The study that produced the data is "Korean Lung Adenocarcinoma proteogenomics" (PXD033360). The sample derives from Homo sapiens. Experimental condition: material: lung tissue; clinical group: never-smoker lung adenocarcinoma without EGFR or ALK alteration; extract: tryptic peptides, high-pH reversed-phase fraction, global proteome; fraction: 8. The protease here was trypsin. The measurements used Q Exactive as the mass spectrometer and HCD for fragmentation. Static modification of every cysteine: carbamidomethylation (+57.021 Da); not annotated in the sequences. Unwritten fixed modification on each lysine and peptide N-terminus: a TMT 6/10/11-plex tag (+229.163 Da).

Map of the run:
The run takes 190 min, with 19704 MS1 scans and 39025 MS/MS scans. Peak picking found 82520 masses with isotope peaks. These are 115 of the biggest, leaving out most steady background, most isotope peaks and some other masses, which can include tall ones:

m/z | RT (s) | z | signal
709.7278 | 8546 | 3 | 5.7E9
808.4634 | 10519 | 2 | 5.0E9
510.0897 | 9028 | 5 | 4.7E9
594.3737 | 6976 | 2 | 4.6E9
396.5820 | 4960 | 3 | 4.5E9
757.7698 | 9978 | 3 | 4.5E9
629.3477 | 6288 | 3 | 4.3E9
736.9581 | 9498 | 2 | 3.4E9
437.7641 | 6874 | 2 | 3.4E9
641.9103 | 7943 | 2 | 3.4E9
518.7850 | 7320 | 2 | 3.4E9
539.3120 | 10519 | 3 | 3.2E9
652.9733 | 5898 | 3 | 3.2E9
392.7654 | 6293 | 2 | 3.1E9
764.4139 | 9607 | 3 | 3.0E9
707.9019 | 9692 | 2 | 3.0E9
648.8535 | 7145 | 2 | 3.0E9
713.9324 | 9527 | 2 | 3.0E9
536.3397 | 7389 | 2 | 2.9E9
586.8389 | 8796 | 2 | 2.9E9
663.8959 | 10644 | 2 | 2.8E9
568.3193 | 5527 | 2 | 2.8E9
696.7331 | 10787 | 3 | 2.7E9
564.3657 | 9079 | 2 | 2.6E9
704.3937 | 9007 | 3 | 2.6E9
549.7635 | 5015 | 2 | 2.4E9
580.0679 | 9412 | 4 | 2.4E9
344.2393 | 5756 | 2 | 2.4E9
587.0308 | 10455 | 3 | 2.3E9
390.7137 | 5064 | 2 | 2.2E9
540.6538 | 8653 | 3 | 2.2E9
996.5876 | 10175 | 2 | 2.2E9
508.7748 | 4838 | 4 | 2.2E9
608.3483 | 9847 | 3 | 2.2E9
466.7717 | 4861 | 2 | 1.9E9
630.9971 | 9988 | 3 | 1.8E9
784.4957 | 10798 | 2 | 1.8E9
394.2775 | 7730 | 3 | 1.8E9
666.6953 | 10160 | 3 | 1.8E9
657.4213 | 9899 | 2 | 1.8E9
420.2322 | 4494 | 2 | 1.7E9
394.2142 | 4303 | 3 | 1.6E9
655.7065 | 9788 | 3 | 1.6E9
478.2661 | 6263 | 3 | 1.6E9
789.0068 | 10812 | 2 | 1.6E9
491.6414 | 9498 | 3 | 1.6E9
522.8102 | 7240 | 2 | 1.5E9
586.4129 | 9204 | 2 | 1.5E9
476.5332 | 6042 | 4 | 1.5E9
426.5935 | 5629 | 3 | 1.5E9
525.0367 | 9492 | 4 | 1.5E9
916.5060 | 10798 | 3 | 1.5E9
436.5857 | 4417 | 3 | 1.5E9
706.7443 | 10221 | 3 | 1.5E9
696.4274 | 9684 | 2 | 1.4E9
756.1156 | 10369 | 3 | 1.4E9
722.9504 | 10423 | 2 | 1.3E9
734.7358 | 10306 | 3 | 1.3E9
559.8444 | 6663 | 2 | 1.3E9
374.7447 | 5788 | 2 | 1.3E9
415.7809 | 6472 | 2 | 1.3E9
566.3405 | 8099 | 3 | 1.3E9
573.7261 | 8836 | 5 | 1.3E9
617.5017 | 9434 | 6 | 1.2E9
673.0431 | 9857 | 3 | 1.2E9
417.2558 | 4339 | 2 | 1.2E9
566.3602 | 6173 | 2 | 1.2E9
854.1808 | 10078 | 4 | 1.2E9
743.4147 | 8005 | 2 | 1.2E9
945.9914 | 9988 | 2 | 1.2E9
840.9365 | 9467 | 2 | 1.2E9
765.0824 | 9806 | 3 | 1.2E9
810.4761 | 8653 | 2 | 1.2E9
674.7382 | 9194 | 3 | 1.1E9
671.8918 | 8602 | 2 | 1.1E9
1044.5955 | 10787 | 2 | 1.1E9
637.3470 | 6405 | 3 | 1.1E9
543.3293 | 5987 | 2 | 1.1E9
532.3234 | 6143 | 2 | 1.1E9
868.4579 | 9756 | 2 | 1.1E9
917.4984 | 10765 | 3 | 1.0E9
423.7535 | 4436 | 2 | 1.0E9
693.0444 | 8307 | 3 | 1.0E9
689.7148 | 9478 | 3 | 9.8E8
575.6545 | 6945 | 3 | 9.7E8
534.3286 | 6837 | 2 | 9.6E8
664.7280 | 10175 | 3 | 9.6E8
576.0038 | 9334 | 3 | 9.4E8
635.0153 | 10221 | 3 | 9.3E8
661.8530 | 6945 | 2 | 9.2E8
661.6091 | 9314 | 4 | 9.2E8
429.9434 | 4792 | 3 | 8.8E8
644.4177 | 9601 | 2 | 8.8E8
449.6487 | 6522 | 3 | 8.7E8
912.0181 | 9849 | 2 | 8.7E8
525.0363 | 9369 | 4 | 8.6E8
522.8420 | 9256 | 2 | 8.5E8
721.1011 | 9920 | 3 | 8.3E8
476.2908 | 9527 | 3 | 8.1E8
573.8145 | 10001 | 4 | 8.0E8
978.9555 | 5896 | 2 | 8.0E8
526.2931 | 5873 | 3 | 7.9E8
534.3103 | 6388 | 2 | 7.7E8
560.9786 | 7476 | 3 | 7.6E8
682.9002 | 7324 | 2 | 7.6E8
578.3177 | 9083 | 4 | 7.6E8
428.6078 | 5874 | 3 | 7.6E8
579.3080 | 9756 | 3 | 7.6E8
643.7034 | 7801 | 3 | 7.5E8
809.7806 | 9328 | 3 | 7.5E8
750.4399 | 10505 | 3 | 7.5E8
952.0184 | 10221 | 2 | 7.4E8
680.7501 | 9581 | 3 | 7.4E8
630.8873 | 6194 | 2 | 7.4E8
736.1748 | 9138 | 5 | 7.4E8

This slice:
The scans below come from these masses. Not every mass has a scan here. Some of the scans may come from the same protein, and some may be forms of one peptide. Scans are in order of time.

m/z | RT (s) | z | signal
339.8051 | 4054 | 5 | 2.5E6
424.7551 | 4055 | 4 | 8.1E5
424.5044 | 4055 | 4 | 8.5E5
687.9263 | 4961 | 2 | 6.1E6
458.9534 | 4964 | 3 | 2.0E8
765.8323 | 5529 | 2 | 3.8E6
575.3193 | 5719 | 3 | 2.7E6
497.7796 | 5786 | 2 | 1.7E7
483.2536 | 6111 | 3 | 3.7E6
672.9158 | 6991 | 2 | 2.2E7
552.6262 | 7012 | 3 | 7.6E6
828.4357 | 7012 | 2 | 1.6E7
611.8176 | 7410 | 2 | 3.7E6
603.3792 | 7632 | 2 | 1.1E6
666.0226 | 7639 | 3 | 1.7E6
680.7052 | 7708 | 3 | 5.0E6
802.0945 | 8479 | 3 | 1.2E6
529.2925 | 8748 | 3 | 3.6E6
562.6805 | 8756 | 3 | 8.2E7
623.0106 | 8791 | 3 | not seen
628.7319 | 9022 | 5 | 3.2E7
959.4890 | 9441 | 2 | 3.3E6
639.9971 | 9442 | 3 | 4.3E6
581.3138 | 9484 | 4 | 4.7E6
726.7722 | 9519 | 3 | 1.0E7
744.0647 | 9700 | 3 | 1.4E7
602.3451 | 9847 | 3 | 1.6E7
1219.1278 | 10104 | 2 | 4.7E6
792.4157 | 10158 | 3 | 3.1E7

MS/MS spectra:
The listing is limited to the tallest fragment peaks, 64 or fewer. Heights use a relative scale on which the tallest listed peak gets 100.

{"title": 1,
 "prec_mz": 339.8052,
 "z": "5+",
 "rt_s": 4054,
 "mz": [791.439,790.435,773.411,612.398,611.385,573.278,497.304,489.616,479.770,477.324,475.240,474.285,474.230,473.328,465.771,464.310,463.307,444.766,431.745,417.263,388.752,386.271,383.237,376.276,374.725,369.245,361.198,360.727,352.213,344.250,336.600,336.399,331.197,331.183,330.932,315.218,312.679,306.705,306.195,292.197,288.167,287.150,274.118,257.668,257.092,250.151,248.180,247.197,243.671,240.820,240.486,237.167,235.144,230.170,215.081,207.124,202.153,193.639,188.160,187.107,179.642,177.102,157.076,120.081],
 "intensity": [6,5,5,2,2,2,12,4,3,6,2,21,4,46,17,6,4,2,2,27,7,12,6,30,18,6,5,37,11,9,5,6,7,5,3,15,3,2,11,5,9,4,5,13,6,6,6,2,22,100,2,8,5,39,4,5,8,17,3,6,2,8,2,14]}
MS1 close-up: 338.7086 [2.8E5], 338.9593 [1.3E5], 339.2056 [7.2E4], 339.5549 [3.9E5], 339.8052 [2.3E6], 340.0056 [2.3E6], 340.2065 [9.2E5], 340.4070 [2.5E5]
Best hit: RQPHNGFRPK [99%]
Protein: SPATS2-like protein (SPATS2L, Q9NUQ6)
Fragment annotation:
* 120.081 = imm(F)
* 193.639 = b1++
* 230.170 = cleaved tag
* 237.167 = y2++
* 250.151 = b4+++
* 257.668 = b2++
* 288.167 = b5+++
* 306.195 = b3++
* 306.705 = y3-NH3++
* 315.218 = y3++
* 336.399 = precursor-NH3^5
* 336.600 = precursor-NH3^5 isotope
* 361.198 = int GFR
* 374.725 = b4++
* 376.276 = y1+
* 386.271 = b1+
* 388.752 = y4++
* 417.263 = y5++
* 431.745 = b5++
* 465.771 = y6-NH3++
* 473.328 = y2+
* 474.285 = y6++
* 475.240 = int NGFR
* 497.304 = b2-NH3+
* 611.385 = b3+
* 612.398 = y3-NH3+

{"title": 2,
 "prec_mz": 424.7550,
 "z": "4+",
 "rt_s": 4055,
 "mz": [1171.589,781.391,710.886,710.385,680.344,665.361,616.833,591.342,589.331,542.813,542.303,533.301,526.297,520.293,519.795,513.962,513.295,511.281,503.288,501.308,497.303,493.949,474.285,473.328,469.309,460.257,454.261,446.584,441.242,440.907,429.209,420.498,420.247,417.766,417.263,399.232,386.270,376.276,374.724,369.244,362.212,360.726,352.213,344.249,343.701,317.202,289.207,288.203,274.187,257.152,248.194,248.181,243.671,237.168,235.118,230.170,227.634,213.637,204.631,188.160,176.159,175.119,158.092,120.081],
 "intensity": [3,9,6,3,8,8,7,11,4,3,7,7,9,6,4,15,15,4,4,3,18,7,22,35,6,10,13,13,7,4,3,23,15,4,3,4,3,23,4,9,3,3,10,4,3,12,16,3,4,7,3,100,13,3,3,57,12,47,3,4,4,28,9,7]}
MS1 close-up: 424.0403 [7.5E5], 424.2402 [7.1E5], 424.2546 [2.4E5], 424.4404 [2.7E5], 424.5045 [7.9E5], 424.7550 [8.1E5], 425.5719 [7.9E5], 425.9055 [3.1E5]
Best hit: RQPHNGFRPK at M+1 [99%]
Protein: SPATS2-like protein (SPATS2L, Q9NUQ6)
Fragment annotation:
* 120.081 = imm(F)
* 230.170 = cleaved tag
* 237.168 = y2++
* 362.212 = y7+++
* 374.724 = b4++
* 376.276 = y1+
* 386.270 = b1+
* 417.263 = y5++
* 417.766 = y5++ isotope
* 420.247 = precursor-NH3++++
* 420.498 = precursor-NH3++++ isotope
* 460.257 = b6++
* 473.328 = y2+
* 474.285 = y6++
* 497.303 = b2-NH3+
* 542.813 = y7++
* 591.342 = y8++

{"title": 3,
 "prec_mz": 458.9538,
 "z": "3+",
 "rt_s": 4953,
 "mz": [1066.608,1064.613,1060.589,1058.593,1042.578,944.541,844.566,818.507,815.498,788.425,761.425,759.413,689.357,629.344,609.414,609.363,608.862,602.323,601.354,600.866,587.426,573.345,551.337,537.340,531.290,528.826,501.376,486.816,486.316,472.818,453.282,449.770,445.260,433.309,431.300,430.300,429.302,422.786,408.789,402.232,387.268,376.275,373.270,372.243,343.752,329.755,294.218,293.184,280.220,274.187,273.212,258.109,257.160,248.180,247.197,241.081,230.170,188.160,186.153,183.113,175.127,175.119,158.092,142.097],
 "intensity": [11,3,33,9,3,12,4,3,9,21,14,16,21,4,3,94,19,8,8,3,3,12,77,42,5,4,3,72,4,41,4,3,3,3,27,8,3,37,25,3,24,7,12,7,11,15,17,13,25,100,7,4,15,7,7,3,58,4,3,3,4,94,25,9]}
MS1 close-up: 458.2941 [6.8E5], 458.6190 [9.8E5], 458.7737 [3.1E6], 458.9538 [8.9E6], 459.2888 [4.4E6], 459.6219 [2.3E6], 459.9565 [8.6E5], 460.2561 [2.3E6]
Best hit: KVSAQEVR [99%]
Protein: Ezrin (EZR, P15311)
Fragment annotation:
* 158.092 = y1-NH3+
* 175.119 = y1+
* 230.170 = cleaved tag
* 257.160 = y2-NH3+
* 258.109 = int QE
* 274.187 = y2+
* 294.218 = b1++
* 343.752 = b2++
* 387.268 = b3++
* 422.786 = b4++
* 453.282 = precursor-NH3+++
* 486.816 = b5++
* 531.290 = y4+
* 551.337 = b6++
* 587.426 = b1+
* 600.866 = b7++
* 602.323 = y5+
* 689.357 = y6+
* 788.425 = y7+
* 844.566 = b4+

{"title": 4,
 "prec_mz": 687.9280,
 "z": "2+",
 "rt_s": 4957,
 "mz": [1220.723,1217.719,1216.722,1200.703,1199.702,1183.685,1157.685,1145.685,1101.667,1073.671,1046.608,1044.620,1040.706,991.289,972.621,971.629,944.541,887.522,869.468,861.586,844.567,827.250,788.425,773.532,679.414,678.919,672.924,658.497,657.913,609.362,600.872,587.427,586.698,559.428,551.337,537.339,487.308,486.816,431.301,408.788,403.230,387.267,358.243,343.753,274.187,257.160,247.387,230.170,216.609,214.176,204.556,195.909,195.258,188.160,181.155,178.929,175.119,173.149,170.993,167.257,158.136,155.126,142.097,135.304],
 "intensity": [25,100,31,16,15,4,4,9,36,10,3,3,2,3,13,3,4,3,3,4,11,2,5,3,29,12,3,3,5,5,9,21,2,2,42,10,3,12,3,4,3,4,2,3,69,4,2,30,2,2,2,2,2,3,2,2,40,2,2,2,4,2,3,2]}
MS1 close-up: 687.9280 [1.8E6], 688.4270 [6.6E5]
Same neutral mass as scan 3, in a different charge state and at about the same time. Shared peaks include scan 3's b1+, b4+, b5++, b6++, b7++, y1+, y2+ and y7+.
Best hit: KVSAQEVR [98%]
Protein: Ezrin (EZR, P15311)
Fragment annotation:
* 175.119 = y1+
* 230.170 = cleaved tag
* 257.160 = y2-NH3+
* 274.187 = y2+
* 403.230 = y3+
* 486.816 = b5++
* 551.337 = b6++
* 559.428 = a1+
* 587.427 = b1+
* 600.872 = b7++
* 658.497 = a2+
* 678.919 = precursor-H2O++
* 679.414 = precursor-NH3++
* 773.532 = b3+
* 788.425 = y7+
* 844.567 = b4+
* 972.621 = b5+
* 1073.671 = a6+
* 1101.667 = b6+

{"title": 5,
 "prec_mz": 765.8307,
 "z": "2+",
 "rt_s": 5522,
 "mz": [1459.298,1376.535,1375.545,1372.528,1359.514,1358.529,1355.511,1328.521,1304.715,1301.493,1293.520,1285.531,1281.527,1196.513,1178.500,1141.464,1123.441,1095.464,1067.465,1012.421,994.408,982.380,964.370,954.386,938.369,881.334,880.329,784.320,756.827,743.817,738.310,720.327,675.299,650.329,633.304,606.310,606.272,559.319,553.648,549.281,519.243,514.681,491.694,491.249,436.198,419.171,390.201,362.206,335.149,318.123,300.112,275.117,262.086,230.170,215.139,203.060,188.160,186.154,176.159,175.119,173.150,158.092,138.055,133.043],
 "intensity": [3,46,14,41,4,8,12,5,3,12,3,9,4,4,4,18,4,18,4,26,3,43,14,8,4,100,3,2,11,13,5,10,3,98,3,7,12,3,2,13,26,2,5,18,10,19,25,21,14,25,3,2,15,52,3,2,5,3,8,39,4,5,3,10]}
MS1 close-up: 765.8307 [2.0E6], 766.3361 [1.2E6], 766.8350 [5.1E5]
Best hit: CESCDTLTCR [99%]
Protein: Transcription intermediary factor 1-beta (TRIM28, Q13263)
Fragment annotation:
* 133.043 = imm(C(cam))
* 158.092 = y1-NH3+
* 175.119 = y1+
* 215.139 = int TL
* 230.170 = cleaved tag
* 262.086 = int TC
* 318.123 = y2-NH3+
* 335.149 = y2+
* 362.206 = a1+
* 390.201 = b1+
* 419.171 = y3-NH3+
* 436.198 = y3+
* 491.249 = a2+
* 519.243 = b2+
* 549.281 = y4+
* 606.272 = b3+
* 633.304 = y5-NH3+
* 650.329 = y5+
* 756.827 = precursor-H2O++
* 881.334 = b5+
* 954.386 = a6+
* 964.370 = b6-H2O+
* 982.380 = b6+
* 994.408 = y8-H2O+
* 1012.421 = y8+
* 1067.465 = a7+
* 1095.464 = b7+
* 1123.441 = y9-H2O+
* 1141.464 = y9+
* 1178.500 = b8-H2O+
* 1196.513 = b8+

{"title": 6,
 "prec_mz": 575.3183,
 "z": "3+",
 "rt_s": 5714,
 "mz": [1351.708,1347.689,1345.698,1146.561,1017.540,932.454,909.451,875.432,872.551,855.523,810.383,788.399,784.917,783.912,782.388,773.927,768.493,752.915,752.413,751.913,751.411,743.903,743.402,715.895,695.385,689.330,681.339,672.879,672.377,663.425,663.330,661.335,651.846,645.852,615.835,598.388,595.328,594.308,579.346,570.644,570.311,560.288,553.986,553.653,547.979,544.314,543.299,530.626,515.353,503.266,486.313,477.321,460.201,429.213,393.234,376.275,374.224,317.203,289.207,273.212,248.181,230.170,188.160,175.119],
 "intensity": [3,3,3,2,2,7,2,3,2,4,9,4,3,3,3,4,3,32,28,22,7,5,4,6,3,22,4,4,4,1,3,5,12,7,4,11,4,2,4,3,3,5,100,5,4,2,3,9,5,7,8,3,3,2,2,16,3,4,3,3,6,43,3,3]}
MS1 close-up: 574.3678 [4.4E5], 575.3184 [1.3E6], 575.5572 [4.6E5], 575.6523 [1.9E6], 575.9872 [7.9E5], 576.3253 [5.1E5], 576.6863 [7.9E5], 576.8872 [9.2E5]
Best hit: SGEGEVSGLM[+15.9949]RK [99%]
Protein: Transcription intermediary factor 1-beta (TRIM28, Q13263)
Fragment annotation:
* 230.170 = cleaved tag
* 289.207 = a1+
* 317.203 = b1+
* 374.224 = b2+
* 376.275 = y1+
* 503.266 = b3+
* 515.353 = y2-NH3+
* 553.986 = precursor-CH4SO+++
* 560.288 = b4+
* 661.335 = a5+
* 689.330 = b5+
* 788.399 = b6+
* 872.551 = y6-CH4SO+
* 875.432 = b7+
* 932.454 = b8+

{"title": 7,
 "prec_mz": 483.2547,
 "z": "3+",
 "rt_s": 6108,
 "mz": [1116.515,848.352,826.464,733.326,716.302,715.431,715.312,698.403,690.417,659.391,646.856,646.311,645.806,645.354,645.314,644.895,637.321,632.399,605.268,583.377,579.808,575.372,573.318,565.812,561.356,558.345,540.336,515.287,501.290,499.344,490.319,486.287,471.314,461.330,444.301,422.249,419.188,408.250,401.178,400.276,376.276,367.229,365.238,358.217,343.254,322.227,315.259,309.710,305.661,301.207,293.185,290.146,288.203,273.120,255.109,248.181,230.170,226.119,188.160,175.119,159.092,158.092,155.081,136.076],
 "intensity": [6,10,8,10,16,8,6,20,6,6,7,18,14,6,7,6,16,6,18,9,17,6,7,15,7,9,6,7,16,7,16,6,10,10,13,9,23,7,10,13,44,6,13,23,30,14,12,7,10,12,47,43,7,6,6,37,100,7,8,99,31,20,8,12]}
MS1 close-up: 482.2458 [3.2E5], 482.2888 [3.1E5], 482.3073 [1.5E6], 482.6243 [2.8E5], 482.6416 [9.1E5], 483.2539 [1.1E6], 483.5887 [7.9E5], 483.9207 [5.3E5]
Best hit: LTRDQWEDR [99%]
Protein: Ezrin (EZR, P15311)
Fragment annotation:
* 158.092 = y1-NH3+
* 159.092 = imm(W)
* 175.119 = y1+
* 230.170 = cleaved tag
* 273.120 = y2-NH3+
* 290.146 = y2+
* 315.259 = a1+
* 343.254 = b1+
* 358.217 = b4++
* 401.178 = y3-H2O+
* 419.188 = y3+
* 422.249 = b5++
* 444.301 = b2+
* 515.287 = b6++
* 579.808 = b7++
* 583.377 = b3-NH3+
* 605.268 = y4+
* 637.321 = b8++
* 698.403 = b4-NH3+
* 715.312 = y5-H2O+
* 715.431 = b4+
* 716.302 = y5-NH3+
* 733.326 = y5+
* 826.464 = b5-NH3+
* 848.352 = y6+

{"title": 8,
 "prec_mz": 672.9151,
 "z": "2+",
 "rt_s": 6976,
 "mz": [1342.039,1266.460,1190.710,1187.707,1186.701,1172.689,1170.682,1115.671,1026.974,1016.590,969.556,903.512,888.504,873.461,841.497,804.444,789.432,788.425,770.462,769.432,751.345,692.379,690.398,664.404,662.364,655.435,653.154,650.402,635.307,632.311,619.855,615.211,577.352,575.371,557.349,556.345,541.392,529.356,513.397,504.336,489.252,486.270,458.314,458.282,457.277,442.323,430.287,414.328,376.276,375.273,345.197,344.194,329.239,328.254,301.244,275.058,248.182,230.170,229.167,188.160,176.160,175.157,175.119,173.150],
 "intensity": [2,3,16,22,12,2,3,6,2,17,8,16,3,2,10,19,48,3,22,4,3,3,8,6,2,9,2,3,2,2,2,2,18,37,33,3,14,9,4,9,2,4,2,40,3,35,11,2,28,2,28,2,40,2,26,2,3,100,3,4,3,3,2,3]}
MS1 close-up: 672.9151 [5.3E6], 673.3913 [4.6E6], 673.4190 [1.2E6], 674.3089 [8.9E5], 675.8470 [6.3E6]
Best hit: VLVNDAQK [99%]
Protein: Transcription intermediary factor 1-beta (TRIM28, Q13263)
Fragment annotation:
* 230.170 = cleaved tag
* 301.244 = a1+
* 329.239 = b1+
* 376.276 = y1+
* 414.328 = a2+
* 442.323 = b2+
* 504.336 = y2+
* 513.397 = a3+
* 541.392 = b3+
* 575.371 = y3+
* 655.435 = b4+
* 664.404 = precursor-NH3++
* 690.398 = y4+
* 770.462 = b5+
* 804.444 = y5+
* 841.497 = b6+
* 903.512 = y6+
* 969.556 = b7+
* 1016.590 = y7+

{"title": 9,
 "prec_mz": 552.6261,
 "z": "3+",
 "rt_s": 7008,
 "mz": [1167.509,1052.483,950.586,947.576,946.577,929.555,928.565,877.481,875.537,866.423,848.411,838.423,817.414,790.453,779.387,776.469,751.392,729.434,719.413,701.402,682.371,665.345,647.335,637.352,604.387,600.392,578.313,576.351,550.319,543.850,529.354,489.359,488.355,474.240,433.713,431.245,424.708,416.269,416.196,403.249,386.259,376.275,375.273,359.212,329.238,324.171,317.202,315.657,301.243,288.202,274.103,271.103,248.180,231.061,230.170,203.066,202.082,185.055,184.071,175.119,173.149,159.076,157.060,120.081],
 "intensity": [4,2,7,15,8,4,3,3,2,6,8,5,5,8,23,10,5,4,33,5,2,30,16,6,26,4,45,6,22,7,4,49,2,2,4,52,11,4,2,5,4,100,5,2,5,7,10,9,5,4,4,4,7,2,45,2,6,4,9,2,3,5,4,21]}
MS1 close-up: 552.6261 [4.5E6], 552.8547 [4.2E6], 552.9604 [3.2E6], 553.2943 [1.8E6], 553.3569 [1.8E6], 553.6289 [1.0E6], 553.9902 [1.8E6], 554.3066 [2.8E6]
Best hit: SNFSNSADDIK [99%]
Protein: Chromobox protein homolog 5 (CBX5, P45973)
Fragment annotation:
* 120.081 = imm(F)
* 159.076 = int SA
* 184.071 = int SN-H2O
* 202.082 = int SN
* 203.066 = int DD-CO
* 230.170 = cleaved tag
* 231.061 = int DD
* 274.103 = int SAD
* 317.202 = b1+
* 376.275 = y1+
* 403.249 = a2+
* 431.245 = b2+
* 489.359 = y2+
* 550.319 = a3+
* 578.313 = b3+
* 604.387 = y3+
* 637.352 = a4+
* 647.335 = b4-H2O+
* 665.345 = b4+
* 701.402 = y4-H2O+
* 719.413 = y4+
* 751.392 = a5+
* 779.387 = b5+
* 790.453 = y5+
* 838.423 = a6+
* 848.411 = b6-H2O+
* 866.423 = b6+
* 877.481 = y6+
* 1052.483 = b8+
* 1167.509 = b9+

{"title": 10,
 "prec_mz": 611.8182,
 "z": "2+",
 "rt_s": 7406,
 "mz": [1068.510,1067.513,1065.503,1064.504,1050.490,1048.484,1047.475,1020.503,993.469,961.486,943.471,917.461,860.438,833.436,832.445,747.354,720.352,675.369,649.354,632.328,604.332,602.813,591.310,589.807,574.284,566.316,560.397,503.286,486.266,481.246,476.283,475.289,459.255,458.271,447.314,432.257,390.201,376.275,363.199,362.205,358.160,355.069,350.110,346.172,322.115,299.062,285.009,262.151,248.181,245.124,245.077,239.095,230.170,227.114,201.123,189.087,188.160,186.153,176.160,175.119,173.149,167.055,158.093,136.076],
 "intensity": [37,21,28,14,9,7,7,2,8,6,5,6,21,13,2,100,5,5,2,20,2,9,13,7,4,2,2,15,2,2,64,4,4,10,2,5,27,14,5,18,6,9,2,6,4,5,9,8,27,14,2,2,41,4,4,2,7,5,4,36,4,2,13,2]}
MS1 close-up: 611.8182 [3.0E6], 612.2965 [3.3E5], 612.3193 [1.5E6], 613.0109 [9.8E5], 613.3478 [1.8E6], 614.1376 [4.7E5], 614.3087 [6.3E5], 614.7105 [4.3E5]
Best hit: CLEDLTSR [99%]
Protein: Nuclear pore complex protein Nup85 (NUP85, Q9BW27)
Fragment annotation:
* 158.093 = y1-NH3+
* 175.119 = y1+
* 189.087 = int TS
* 230.170 = cleaved tag
* 245.077 = int ED
* 245.124 = y2-NH3+
* 262.151 = y2+
* 346.172 = y3-NH3+
* 358.160 = int LED
* 362.205 = a1+
* 363.199 = y3+
* 390.201 = b1+
* 458.271 = y4-H2O+
* 459.255 = y4-NH3+
* 475.289 = a2+
* 476.283 = y4+
* 503.286 = b2+
* 574.284 = y5-NH3+
* 591.310 = y5+
* 602.813 = precursor-H2O++
* 604.332 = a3+
* 632.328 = b3+
* 720.352 = y6+
* 747.354 = b4+
* 832.445 = a5+
* 833.436 = y7+
* 860.438 = b5+
* 943.471 = b6-H2O+
* 961.486 = b6+

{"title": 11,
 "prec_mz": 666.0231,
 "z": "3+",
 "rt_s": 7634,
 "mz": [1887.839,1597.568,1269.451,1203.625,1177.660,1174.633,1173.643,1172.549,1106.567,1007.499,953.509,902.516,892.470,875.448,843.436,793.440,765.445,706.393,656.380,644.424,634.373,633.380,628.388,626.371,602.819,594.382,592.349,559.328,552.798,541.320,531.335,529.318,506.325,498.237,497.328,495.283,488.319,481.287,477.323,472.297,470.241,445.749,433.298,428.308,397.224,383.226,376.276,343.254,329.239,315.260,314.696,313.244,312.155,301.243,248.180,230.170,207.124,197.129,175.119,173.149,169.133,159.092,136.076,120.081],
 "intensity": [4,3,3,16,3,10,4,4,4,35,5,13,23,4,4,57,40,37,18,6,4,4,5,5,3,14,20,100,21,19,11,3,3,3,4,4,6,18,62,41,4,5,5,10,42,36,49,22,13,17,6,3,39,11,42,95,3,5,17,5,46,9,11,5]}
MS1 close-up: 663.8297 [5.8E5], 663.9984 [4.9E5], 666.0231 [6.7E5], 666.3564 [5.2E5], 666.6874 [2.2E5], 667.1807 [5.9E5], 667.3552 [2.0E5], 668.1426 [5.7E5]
Best hit: IESPHPVDWNDTK [99%]
Protein: ATP-dependent DNA/RNA helicase DHX36 (DHX36, Q9H2U1)
Fragment annotation:
* 159.092 = imm(W)
* 169.133 = int PV-CO
* 197.129 = int PV
* 230.170 = cleaved tag
* 312.155 = int PVD
* 315.260 = a1+
* 343.254 = b1+
* 376.276 = y1+
* 397.224 = b5++
* 445.749 = b6++
* 472.297 = b2+
* 477.323 = y2+
* 495.283 = b7++
* 498.237 = int PVDW
* 531.335 = a3+
* 541.320 = b3-H2O+
* 552.798 = b8++
* 559.328 = b3+
* 592.349 = y3+
* 628.388 = a4+
* 656.380 = b4+
* 706.393 = y4+
* 765.445 = a5+
* 793.440 = b5+
* 875.448 = y5-NH3+
* 892.470 = y5+
* 1007.499 = y6+
* 1106.567 = y7+
* 1203.625 = y8+

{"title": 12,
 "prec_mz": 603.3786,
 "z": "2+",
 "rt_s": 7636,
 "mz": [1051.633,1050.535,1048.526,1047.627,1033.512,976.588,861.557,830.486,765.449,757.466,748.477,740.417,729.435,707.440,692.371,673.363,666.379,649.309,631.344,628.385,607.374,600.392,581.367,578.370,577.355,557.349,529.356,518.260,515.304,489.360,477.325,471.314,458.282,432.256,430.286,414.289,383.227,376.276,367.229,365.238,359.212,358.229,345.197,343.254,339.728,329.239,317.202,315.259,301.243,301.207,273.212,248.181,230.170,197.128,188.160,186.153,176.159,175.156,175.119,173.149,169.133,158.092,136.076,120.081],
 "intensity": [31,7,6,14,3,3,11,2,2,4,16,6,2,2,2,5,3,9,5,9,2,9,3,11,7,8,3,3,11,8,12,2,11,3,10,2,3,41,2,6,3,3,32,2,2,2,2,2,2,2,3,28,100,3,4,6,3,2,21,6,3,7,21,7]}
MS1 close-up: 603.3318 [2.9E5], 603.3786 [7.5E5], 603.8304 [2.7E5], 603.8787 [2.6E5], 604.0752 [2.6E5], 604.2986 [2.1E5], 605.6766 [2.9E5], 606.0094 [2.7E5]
Best hit: DLGLTTK [98%]
Protein: Myeloid cell nuclear differentiation antigen (MNDA, P41218)
Fragment annotation:
* 230.170 = cleaved tag
* 317.202 = a1+
* 345.197 = b1+
* 376.276 = y1+
* 430.286 = a2+
* 458.282 = b2+
* 477.325 = y2+
* 515.304 = b3+
* 578.370 = y3+
* 600.392 = a4+
* 628.385 = b4+
* 729.435 = b5+
* 748.477 = y5+
* 830.486 = b6+
* 861.557 = y6+

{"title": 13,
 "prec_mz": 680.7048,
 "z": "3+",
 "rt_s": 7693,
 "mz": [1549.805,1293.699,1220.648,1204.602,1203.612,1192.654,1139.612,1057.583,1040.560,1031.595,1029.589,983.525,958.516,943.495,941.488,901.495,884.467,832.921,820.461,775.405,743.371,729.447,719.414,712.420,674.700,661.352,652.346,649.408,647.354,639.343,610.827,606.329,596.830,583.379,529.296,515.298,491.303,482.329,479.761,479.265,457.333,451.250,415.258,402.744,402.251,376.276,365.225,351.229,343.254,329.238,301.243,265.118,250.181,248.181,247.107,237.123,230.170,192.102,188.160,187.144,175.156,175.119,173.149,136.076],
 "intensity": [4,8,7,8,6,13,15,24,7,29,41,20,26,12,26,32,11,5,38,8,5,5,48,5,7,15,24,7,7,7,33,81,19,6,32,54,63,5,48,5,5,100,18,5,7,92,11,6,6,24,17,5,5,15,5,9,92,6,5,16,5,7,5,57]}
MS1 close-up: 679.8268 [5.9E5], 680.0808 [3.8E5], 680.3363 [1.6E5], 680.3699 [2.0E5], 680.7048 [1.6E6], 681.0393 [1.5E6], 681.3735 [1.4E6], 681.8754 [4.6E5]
Best hit: LRTEGDGVYTLN[+0.9840]DK [99%]
Protein: Haptoglobin (HP, P00738) (or a close relative)
Fragment annotation:
* 136.076 = imm(Y)
* 230.170 = cleaved tag
* 237.123 = int YT-CO
* 247.107 = int YT-H2O
* 250.181 = b2++
* 265.118 = int YT
* 343.254 = b1+
* 365.225 = b4++
* 376.276 = y1+
* 451.250 = b6++
* 479.761 = b7++
* 482.329 = b2-NH3+
* 491.303 = y2+
* 529.296 = b8++
* 583.379 = b3-NH3+
* 606.329 = y3+
* 610.827 = b9++
* 652.346 = b10-H2O++
* 661.352 = b10++
* 674.700 = precursor-H2O+++
* 712.420 = b4-NH3+
* 719.414 = y4+
* 729.447 = b4+
* 775.405 = b12++
* 820.461 = y5+
* 832.921 = b13++
* 884.467 = b6-NH3+
* 901.495 = b6+
* 941.488 = b7-NH3+
* 958.516 = b7+
* 983.525 = y6+
* 1029.589 = a8+
* 1040.560 = b8-NH3+
* 1057.583 = b8+
* 1139.612 = y8+
* 1192.654 = a9+
* 1203.612 = b9-NH3+
* 1220.648 = b9+
* 1549.805 = b12+

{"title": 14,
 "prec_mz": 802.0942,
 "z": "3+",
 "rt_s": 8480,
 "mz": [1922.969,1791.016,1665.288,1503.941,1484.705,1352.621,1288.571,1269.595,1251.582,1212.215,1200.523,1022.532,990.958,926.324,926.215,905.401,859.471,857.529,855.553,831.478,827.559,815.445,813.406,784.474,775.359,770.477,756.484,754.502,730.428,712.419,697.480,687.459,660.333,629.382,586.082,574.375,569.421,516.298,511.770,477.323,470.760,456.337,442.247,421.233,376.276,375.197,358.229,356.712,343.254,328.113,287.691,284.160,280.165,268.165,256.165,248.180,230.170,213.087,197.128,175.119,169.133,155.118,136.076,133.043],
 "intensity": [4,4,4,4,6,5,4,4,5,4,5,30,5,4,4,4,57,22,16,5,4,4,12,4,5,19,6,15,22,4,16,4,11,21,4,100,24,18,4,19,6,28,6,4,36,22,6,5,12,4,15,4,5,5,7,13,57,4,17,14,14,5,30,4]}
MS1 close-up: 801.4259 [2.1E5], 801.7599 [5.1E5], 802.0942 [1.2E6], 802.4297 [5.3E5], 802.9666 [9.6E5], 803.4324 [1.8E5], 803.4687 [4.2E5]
Best hit: QGTLTEYCSTLM[+15.9949]SLPTK [90%]
Protein: Putative neutrophil cytosol factor 1C (NCF1C, A8MVU1) (or a close relative)
Fragment annotation:
* 133.043 = imm(C(cam))
* 136.076 = imm(Y)
* 230.170 = cleaved tag
* 287.691 = y3++
* 358.229 = b1+
* 376.276 = y1+
* 477.323 = y2+
* 516.298 = b3+
* 574.375 = y3+
* 629.382 = b4+
* 687.459 = y4+
* 712.419 = b5-H2O+
* 730.428 = b5+
* 756.484 = y5-H2O+
* 831.478 = a6+
* 857.529 = y6-CH4SO+
* 859.471 = b6+
* 1022.532 = b7+
* 1251.582 = b9-H2O+
* 1269.595 = b9+
* 1352.621 = b10-H2O+

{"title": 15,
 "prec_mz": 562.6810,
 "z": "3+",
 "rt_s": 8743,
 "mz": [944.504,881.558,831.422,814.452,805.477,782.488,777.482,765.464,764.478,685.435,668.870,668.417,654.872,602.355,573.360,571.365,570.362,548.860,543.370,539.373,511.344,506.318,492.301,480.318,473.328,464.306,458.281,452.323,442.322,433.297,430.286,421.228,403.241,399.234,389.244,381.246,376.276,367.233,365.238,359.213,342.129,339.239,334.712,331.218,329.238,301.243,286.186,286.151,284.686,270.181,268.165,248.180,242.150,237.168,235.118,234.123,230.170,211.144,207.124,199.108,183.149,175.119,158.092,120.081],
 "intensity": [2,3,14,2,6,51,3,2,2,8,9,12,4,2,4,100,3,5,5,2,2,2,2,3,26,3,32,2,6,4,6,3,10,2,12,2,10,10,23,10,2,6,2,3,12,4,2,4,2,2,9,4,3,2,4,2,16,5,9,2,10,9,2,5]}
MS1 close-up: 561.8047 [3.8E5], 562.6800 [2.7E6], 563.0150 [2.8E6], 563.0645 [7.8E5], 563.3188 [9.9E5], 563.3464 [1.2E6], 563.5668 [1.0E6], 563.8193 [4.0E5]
Best hit: EVLPHVPLGVIQR [99%]
Protein: Lipid droplet-regulating VLDL assembly factor AUP1 (AUP1, Q9Y679)
Fragment annotation:
* 158.092 = y1-NH3+
* 175.119 = y1+
* 183.149 = int LP-CO
* 207.124 = int PH-CO
* 211.144 = int LP
* 230.170 = cleaved tag
* 235.118 = int PH
* 242.150 = int IQ
* 268.165 = int PLG
* 270.181 = int LGV
* 286.151 = y2-NH3+
* 331.218 = a1+
* 334.712 = y6-NH3++
* 359.213 = b1+
* 367.233 = int VPLG
* 399.234 = y3-NH3+
* 403.241 = b5++
* 430.286 = a2+
* 458.281 = b2+
* 480.318 = int PLGVI
* 492.301 = b7-H2O++
* 543.370 = a3+
* 571.365 = b3+
* 668.417 = b4+
* 685.435 = y6+
* 765.464 = y7-NH3+
* 777.482 = a5+
* 782.488 = y7+
* 805.477 = b5+
* 881.558 = y8+

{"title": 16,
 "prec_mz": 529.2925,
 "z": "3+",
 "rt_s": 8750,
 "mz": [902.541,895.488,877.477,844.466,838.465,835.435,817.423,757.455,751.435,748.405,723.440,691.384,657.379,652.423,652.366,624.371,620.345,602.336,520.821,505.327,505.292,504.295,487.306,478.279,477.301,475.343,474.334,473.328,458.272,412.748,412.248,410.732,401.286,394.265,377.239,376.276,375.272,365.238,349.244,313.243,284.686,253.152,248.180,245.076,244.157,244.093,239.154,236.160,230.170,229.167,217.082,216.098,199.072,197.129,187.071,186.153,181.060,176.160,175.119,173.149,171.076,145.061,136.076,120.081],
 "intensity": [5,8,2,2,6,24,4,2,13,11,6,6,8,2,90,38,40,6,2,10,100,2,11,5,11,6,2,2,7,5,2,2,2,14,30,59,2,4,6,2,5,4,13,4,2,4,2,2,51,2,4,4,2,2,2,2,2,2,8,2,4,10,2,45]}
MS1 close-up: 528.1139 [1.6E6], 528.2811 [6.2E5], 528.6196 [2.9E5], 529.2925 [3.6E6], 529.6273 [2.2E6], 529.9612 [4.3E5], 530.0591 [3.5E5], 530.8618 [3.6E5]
Best hit: FQFVSGADEK [99%]
Protein: Elongator complex protein 2 (ELP2, Q6IA86)
Fragment annotation:
* 120.081 = imm(F)
* 145.061 = int SG
* 187.071 = int AD
* 216.098 = int SGA
* 217.082 = int DE-CO
* 230.170 = cleaved tag
* 244.093 = int GAD
* 244.157 = y2-H2O++
* 245.076 = int DE
* 349.244 = a1+
* 376.276 = y1+
* 377.239 = b1+
* 477.301 = a2+
* 487.306 = y2-H2O+
* 505.292 = b2+
* 602.336 = y3-H2O+
* 620.345 = y3+
* 624.371 = a3+
* 652.366 = b3+
* 691.384 = y4+
* 723.440 = a4+
* 748.405 = y5+
* 751.435 = b4+
* 817.423 = y6-H2O+
* 835.435 = y6+
* 838.465 = b5+
* 877.477 = b6-H2O+
* 895.488 = b6+

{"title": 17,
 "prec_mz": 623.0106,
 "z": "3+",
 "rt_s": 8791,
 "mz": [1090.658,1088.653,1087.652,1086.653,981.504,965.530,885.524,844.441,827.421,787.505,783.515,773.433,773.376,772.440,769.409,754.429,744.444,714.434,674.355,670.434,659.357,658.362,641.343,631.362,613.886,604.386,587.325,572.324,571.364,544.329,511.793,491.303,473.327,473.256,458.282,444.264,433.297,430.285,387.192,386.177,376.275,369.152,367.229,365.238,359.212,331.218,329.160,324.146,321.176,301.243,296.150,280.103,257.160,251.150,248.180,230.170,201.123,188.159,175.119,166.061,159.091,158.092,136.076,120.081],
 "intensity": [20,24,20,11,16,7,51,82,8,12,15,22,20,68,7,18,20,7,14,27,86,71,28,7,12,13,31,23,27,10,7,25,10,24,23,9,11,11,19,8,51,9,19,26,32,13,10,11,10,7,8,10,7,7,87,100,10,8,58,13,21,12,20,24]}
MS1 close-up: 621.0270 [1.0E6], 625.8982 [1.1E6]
Best hit: ENVSLLHWAAINNR at M+1 [99%]
Protein: Palmitoyltransferase ZDHHC13 (ZDHHC13, Q8IUH4)
Fragment annotation:
* 158.092 = y1-NH3+
* 159.091 = imm(W)
* 175.119 = y1+
* 201.123 = int SL
* 230.170 = cleaved tag
* 251.150 = int LH
* 296.150 = int HW-CO
* 324.146 = int HW
* 329.160 = int WAA
* 331.218 = a1+
* 359.212 = b1+
* 386.177 = y3-NH3+
* 473.256 = b2+
* 511.793 = b7++
* 544.329 = a3+
* 572.324 = b3+
* 587.325 = y5+
* 631.362 = a4+
* 641.343 = b4-H2O+
* 658.362 = y6+
* 659.357 = b4+
* 744.444 = a5+
* 754.429 = b5-H2O+
* 772.440 = b5+
* 827.421 = y7-NH3+
* 844.441 = y7+
* 885.524 = b6+
* 981.504 = y8+

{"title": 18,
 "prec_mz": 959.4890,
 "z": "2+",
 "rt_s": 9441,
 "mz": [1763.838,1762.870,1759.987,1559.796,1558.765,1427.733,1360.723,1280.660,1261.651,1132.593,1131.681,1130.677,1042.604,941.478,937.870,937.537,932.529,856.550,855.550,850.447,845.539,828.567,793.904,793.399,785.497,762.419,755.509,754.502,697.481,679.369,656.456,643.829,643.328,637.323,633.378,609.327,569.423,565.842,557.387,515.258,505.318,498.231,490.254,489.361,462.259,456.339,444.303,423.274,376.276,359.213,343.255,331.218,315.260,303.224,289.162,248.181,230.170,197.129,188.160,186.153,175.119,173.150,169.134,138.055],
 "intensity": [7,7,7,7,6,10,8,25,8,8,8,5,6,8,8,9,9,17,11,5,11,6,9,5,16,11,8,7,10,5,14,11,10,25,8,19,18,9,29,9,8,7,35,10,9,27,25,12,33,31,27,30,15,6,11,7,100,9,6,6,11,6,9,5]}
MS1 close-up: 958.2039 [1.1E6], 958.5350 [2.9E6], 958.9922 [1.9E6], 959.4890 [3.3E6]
Best hit: EMFPIEAGAINPENR at M+1 [99%]
Protein: Putative neutrophil cytosol factor 1C (NCF1C, A8MVU1) (or a close relative)
Fragment annotation:
* 175.119 = y1+
* 230.170 = cleaved tag
* 289.162 = y2+
* 331.218 = a1+
* 359.213 = b1+
* 462.259 = a2+
* 490.254 = b2+
* 498.231 = y4-NH3+
* 515.258 = y4+
* 609.327 = a3+
* 637.323 = b3+
* 941.478 = y9+
* 1280.660 = y12+
* 1427.733 = y13+
* 1558.765 = y14+

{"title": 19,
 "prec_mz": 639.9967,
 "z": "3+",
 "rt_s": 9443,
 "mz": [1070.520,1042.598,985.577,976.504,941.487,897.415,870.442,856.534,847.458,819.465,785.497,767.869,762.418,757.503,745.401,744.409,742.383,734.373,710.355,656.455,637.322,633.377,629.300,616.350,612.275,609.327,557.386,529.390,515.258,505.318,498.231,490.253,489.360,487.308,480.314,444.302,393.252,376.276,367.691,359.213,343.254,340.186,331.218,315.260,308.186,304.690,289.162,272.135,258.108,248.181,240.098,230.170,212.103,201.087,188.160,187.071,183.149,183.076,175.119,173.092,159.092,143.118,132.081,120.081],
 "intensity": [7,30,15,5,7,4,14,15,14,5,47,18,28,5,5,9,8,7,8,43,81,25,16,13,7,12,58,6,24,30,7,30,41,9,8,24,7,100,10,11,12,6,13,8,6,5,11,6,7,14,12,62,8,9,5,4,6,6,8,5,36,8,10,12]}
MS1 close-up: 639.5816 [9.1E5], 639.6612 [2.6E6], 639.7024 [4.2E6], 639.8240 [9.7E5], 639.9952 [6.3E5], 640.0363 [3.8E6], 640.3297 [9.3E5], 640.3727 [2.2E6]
Best hit: EMFPIEAGAINPENR at M+1 [99%]
Protein: Putative neutrophil cytosol factor 1C (NCF1C, A8MVU1) (or a close relative)
Fragment annotation:
* 120.081 = imm(F)
* 175.119 = y1+
* 230.170 = cleaved tag
* 240.098 = int EAG-H2O
* 258.108 = int EAG
* 272.135 = y2-NH3+
* 289.162 = y2+
* 331.218 = a1+
* 340.186 = int PIE
* 359.213 = b1+
* 490.253 = b2+
* 498.231 = y4-NH3+
* 515.258 = y4+
* 609.327 = a3+
* 612.275 = y5-NH3+
* 629.300 = y5+
* 637.322 = b3+
* 734.373 = b4+
* 742.383 = y6+
* 819.465 = a5+
* 847.458 = b5+
* 870.442 = y8+
* 941.487 = y9+
* 976.504 = b6+
* 1070.520 = y10+

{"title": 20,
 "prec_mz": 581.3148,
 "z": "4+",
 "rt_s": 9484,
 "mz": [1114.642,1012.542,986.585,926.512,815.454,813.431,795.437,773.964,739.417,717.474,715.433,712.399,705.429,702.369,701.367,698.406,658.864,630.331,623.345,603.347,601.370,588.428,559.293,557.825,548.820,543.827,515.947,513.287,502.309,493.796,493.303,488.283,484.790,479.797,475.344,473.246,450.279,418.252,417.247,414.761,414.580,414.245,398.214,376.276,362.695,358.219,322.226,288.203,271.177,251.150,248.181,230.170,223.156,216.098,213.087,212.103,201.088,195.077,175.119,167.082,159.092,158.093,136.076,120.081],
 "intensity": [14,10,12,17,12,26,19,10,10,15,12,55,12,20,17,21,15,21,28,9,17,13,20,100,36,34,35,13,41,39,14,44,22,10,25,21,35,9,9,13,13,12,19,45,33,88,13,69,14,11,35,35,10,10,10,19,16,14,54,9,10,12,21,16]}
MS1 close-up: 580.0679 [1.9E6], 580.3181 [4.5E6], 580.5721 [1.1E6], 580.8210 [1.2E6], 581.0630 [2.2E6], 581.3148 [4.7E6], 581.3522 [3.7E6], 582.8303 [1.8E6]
Best hit: RLTDLASQMAEM[+15.9949]QLAELR at M+1 [90%]
Protein: SPATS2-like protein (SPATS2L, Q9NUQ6)
Fragment annotation:
* 158.093 = y1-NH3+
* 175.119 = y1+
* 201.088 = int AE
* 216.098 = int SQ
* 230.170 = cleaved tag
* 271.177 = y2-NH3+
* 288.203 = y2+
* 358.219 = b4++
* 414.761 = b5++
* 417.247 = y3+
* 450.279 = b6++
* 484.790 = b7-H2O++
* 488.283 = y4+
* 493.796 = b7++
* 548.820 = b8-H2O++
* 557.825 = b8++
* 601.370 = y5+
* 623.345 = b9++
* 658.864 = b10++
* 698.406 = b4-NH3+
* 712.399 = y6-NH3+
* 715.433 = b4+
* 986.585 = b7+
* 1012.542 = y9-CH4SO+
* 1114.642 = b8+

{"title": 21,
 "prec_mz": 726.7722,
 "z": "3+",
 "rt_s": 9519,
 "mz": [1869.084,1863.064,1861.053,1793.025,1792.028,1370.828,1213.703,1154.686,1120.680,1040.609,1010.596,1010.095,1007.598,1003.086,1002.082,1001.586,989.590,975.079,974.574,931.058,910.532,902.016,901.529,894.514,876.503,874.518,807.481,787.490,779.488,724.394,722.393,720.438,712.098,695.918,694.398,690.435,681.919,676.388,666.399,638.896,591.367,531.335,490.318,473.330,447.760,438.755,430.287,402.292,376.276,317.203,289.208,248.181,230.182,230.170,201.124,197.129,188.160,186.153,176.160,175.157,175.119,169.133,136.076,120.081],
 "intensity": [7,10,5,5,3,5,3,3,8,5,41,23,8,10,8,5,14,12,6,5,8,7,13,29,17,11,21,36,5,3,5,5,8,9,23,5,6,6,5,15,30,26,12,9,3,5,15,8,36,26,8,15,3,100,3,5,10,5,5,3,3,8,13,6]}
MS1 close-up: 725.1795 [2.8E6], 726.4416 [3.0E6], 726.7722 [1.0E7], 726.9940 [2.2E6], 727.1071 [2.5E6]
Best hit: SLTYLSILRNPVTNK at M+1 [99%]
Protein: U2 small nuclear ribonucleoprotein A' (SNRPA1, P09661)
Fragment annotation:
* 136.076 = imm(Y)
* 169.133 = int PV-CO
* 197.129 = int PV
* 201.124 = int LS
* 230.170 = cleaved tag
* 289.208 = a1+
* 317.203 = b1+
* 376.276 = y1+
* 402.292 = a2+
* 430.287 = b2+
* 490.318 = y2+
* 531.335 = b3+
* 591.367 = y3+
* 638.896 = b9++
* 666.399 = a4+
* 676.388 = b4-H2O+
* 690.435 = y4+
* 694.398 = b4+
* 695.918 = b10++
* 720.438 = precursor-H2O+++
* 779.488 = a5+
* 787.490 = y5+
* 807.481 = b5+
* 874.518 = y13++
* 876.503 = b6-H2O+
* 894.514 = b6+
* 901.529 = y6+
* 931.058 = y14++
* 989.590 = b7-H2O+
* 1007.598 = b7+
* 1040.609 = y7-NH3+
* 1120.680 = b8+
* 1370.828 = y10+

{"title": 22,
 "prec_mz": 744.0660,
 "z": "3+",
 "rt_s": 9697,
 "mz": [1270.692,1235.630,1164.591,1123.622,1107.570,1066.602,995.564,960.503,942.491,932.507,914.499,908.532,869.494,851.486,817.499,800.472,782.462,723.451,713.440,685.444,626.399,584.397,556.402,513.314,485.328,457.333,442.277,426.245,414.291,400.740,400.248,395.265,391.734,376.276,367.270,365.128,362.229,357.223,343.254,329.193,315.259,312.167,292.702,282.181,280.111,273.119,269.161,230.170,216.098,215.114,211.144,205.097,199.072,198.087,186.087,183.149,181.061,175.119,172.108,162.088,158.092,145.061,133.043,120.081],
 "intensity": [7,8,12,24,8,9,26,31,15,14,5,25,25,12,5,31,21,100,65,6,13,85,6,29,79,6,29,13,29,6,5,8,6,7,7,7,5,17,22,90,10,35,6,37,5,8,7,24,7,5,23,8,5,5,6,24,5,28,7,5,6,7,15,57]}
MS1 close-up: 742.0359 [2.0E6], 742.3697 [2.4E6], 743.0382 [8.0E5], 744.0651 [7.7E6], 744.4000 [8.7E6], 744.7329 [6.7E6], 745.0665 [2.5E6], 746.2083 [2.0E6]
Best hit: IAAVESCFGASGQPLALPGR [99%]
Protein: Pleckstrin homology domain-containing family F member 1 (PLEKHF1, Q96S99)
Fragment annotation:
* 120.081 = imm(F)
* 133.043 = imm(C(cam))
* 145.061 = int SG
* 158.092 = y1-NH3+
* 175.119 = y1+
* 183.149 = int PL-CO
* 186.087 = int GQ
* 198.087 = int GAS-H2O
* 205.097 = int FG
* 211.144 = int PL
* 215.114 = y2-NH3+
* 216.098 = int GAS
* 230.170 = cleaved tag
* 273.119 = int SGQ
* 282.181 = int PLA
* 312.167 = y3-NH3+
* 315.259 = a1+
* 329.193 = y3+
* 343.254 = b1+
* 362.229 = y7++
* 365.128 = int CFG
* 395.265 = int PLAL
* 414.291 = b2+
* 442.277 = y4+
* 457.333 = a3+
* 485.328 = b3+
* 513.314 = y5+
* 556.402 = a4+
* 584.397 = b4+
* 626.399 = y6+
* 685.444 = a5+
* 713.440 = b5+
* 723.451 = y7+
* 782.462 = b6-H2O+
* 800.472 = b6+
* 908.532 = y9+
* 932.507 = a7+
* 942.491 = b7-H2O+
* 960.503 = b7+
* 995.564 = y10+
* 1066.602 = y11+
* 1107.570 = b8+
* 1123.622 = y12+
* 1164.591 = b9+
* 1235.630 = b10+
* 1270.692 = y13+

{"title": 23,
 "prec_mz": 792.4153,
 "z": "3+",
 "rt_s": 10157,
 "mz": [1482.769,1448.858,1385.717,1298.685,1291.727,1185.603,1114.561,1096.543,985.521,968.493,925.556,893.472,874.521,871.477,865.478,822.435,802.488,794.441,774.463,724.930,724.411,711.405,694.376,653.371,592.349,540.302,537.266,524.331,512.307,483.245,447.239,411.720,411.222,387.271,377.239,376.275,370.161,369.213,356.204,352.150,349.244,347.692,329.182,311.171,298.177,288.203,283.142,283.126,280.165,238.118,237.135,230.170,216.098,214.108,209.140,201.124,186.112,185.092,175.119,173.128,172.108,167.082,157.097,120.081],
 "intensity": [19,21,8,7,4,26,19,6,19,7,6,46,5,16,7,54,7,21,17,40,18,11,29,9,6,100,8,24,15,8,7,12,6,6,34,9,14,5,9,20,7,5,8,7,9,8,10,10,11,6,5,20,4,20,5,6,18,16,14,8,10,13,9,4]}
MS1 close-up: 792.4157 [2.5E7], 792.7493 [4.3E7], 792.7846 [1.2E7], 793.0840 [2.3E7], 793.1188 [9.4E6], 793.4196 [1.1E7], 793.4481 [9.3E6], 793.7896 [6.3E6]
Best hit: FYPGQAPSLAENFAEHVLR [99%]
Protein: Mitochondrial chaperone BCS1 (BCS1L, Q9Y276)
Fragment annotation:
* 120.081 = imm(F)
* 157.097 = int PS-CO
* 167.082 = int PS-H2O
* 173.128 = int SL-CO
* 175.119 = y1+
* 185.092 = int PS
* 201.124 = int SL
* 209.140 = int HV-CO
* 230.170 = cleaved tag
* 237.135 = int HV
* 280.165 = int PSL-H2O
* 283.142 = int PGQ
* 288.203 = y2+
* 298.177 = int PSL
* 349.244 = a1+
* 369.213 = int APSL
* 377.239 = b1+
* 387.271 = y3+
* 512.307 = a2+
* 524.331 = y4+
* 540.302 = b2+
* 653.371 = y5+
* 694.376 = b4+
* 724.411 = y6+
* 794.441 = a5+
* 822.435 = b5+
* 865.478 = a6+
* 871.477 = y7+
* 893.472 = b6+
* 968.493 = y8-NH3+
* 985.521 = y8+
* 1096.543 = y9-H2O+
* 1114.561 = y9+
* 1185.603 = y10+
* 1298.685 = y11+
* 1385.717 = y12+
* 1482.769 = y13+

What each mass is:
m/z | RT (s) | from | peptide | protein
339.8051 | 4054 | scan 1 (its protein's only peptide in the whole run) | RQPHNGFRPK | SPATS2L (rests on one peptide)
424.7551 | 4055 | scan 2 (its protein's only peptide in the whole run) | RQPHNGFRPK at M+1 | SPATS2L (rests on one peptide)
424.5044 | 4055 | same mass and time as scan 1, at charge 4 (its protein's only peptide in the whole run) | RQPHNGFRPK | SPATS2L (rests on one peptide)
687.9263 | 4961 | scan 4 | KVSAQEVR | EZR
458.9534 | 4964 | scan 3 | KVSAQEVR | EZR
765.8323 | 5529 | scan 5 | CESCDTLTCR | TRIM28
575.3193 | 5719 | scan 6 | SGEGEVSGLM[+15.9949]RK | TRIM28
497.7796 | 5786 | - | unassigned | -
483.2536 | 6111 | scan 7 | LTRDQWEDR | EZR
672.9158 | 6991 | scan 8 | VLVNDAQK | TRIM28
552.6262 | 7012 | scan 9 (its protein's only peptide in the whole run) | SNFSNSADDIK | CBX5 (rests on one peptide)
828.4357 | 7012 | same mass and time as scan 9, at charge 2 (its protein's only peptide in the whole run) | SNFSNSADDIK | CBX5 (rests on one peptide)
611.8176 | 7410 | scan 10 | CLEDLTSR | NUP85
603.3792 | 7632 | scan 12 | DLGLTTK | MNDA
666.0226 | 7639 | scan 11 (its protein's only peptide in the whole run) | IESPHPVDWNDTK | DHX36 (rests on one peptide)
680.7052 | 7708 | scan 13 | LRTEGDGVYTLN[+0.9840]DK | HP (or a close relative)
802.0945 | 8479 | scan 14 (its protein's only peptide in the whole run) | QGTLTEYCSTLM[+15.9949]SLPTK | NCF1C (or a close relative) (rests on one peptide)
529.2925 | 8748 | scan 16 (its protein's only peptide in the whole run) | FQFVSGADEK | ELP2 (rests on one peptide)
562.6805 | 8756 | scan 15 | EVLPHVPLGVIQR | AUP1
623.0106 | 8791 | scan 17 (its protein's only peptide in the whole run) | ENVSLLHWAAINNR at M+1 | ZDHHC13 (rests on one peptide)
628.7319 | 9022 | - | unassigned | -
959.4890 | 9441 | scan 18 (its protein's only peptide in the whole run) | EMFPIEAGAINPENR at M+1 | NCF1C (or a close relative) (rests on one peptide)
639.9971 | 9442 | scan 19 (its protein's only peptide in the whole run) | EMFPIEAGAINPENR at M+1 | NCF1C (or a close relative) (rests on one peptide)
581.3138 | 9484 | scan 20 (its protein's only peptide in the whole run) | RLTDLASQMAEM[+15.9949]QLAELR at M+1 | SPATS2L (rests on one peptide)
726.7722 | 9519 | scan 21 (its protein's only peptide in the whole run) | SLTYLSILRNPVTNK at M+1 | SNRPA1 (rests on one peptide)
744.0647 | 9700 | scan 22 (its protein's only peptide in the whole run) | IAAVESCFGASGQPLALPGR | PLEKHF1 (rests on one peptide)
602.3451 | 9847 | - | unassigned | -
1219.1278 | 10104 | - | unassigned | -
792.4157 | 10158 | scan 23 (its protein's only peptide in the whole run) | FYPGQAPSLAENFAEHVLR | BCS1L (rests on one peptide)

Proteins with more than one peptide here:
- Scans 1, 2 and 20: 2 peptides of SPATS2-like protein (SPATS2L, Q9NUQ6). These scans cover residues 298-315 and 473-482 of its 558 residues.
- Scans 3, 4 and 7: 2 peptides of Ezrin (EZR, P15311). These scans cover residues 64-71 and 163-171 of its 586 residues.
- Scans 5, 6 and 8: 3 peptides of Transcription intermediary factor 1-beta (TRIM28, Q13263). These scans cover residues 221-230, 312-319 and 473-484 of its 835 residues.
- Scans 14, 18 and 19: 2 peptides of Putative neutrophil cytosol factor 1C (NCF1C, A8MVU1). These scans cover residues 32-46 and 67-83 of its 366 residues. Each could also come from a close relative.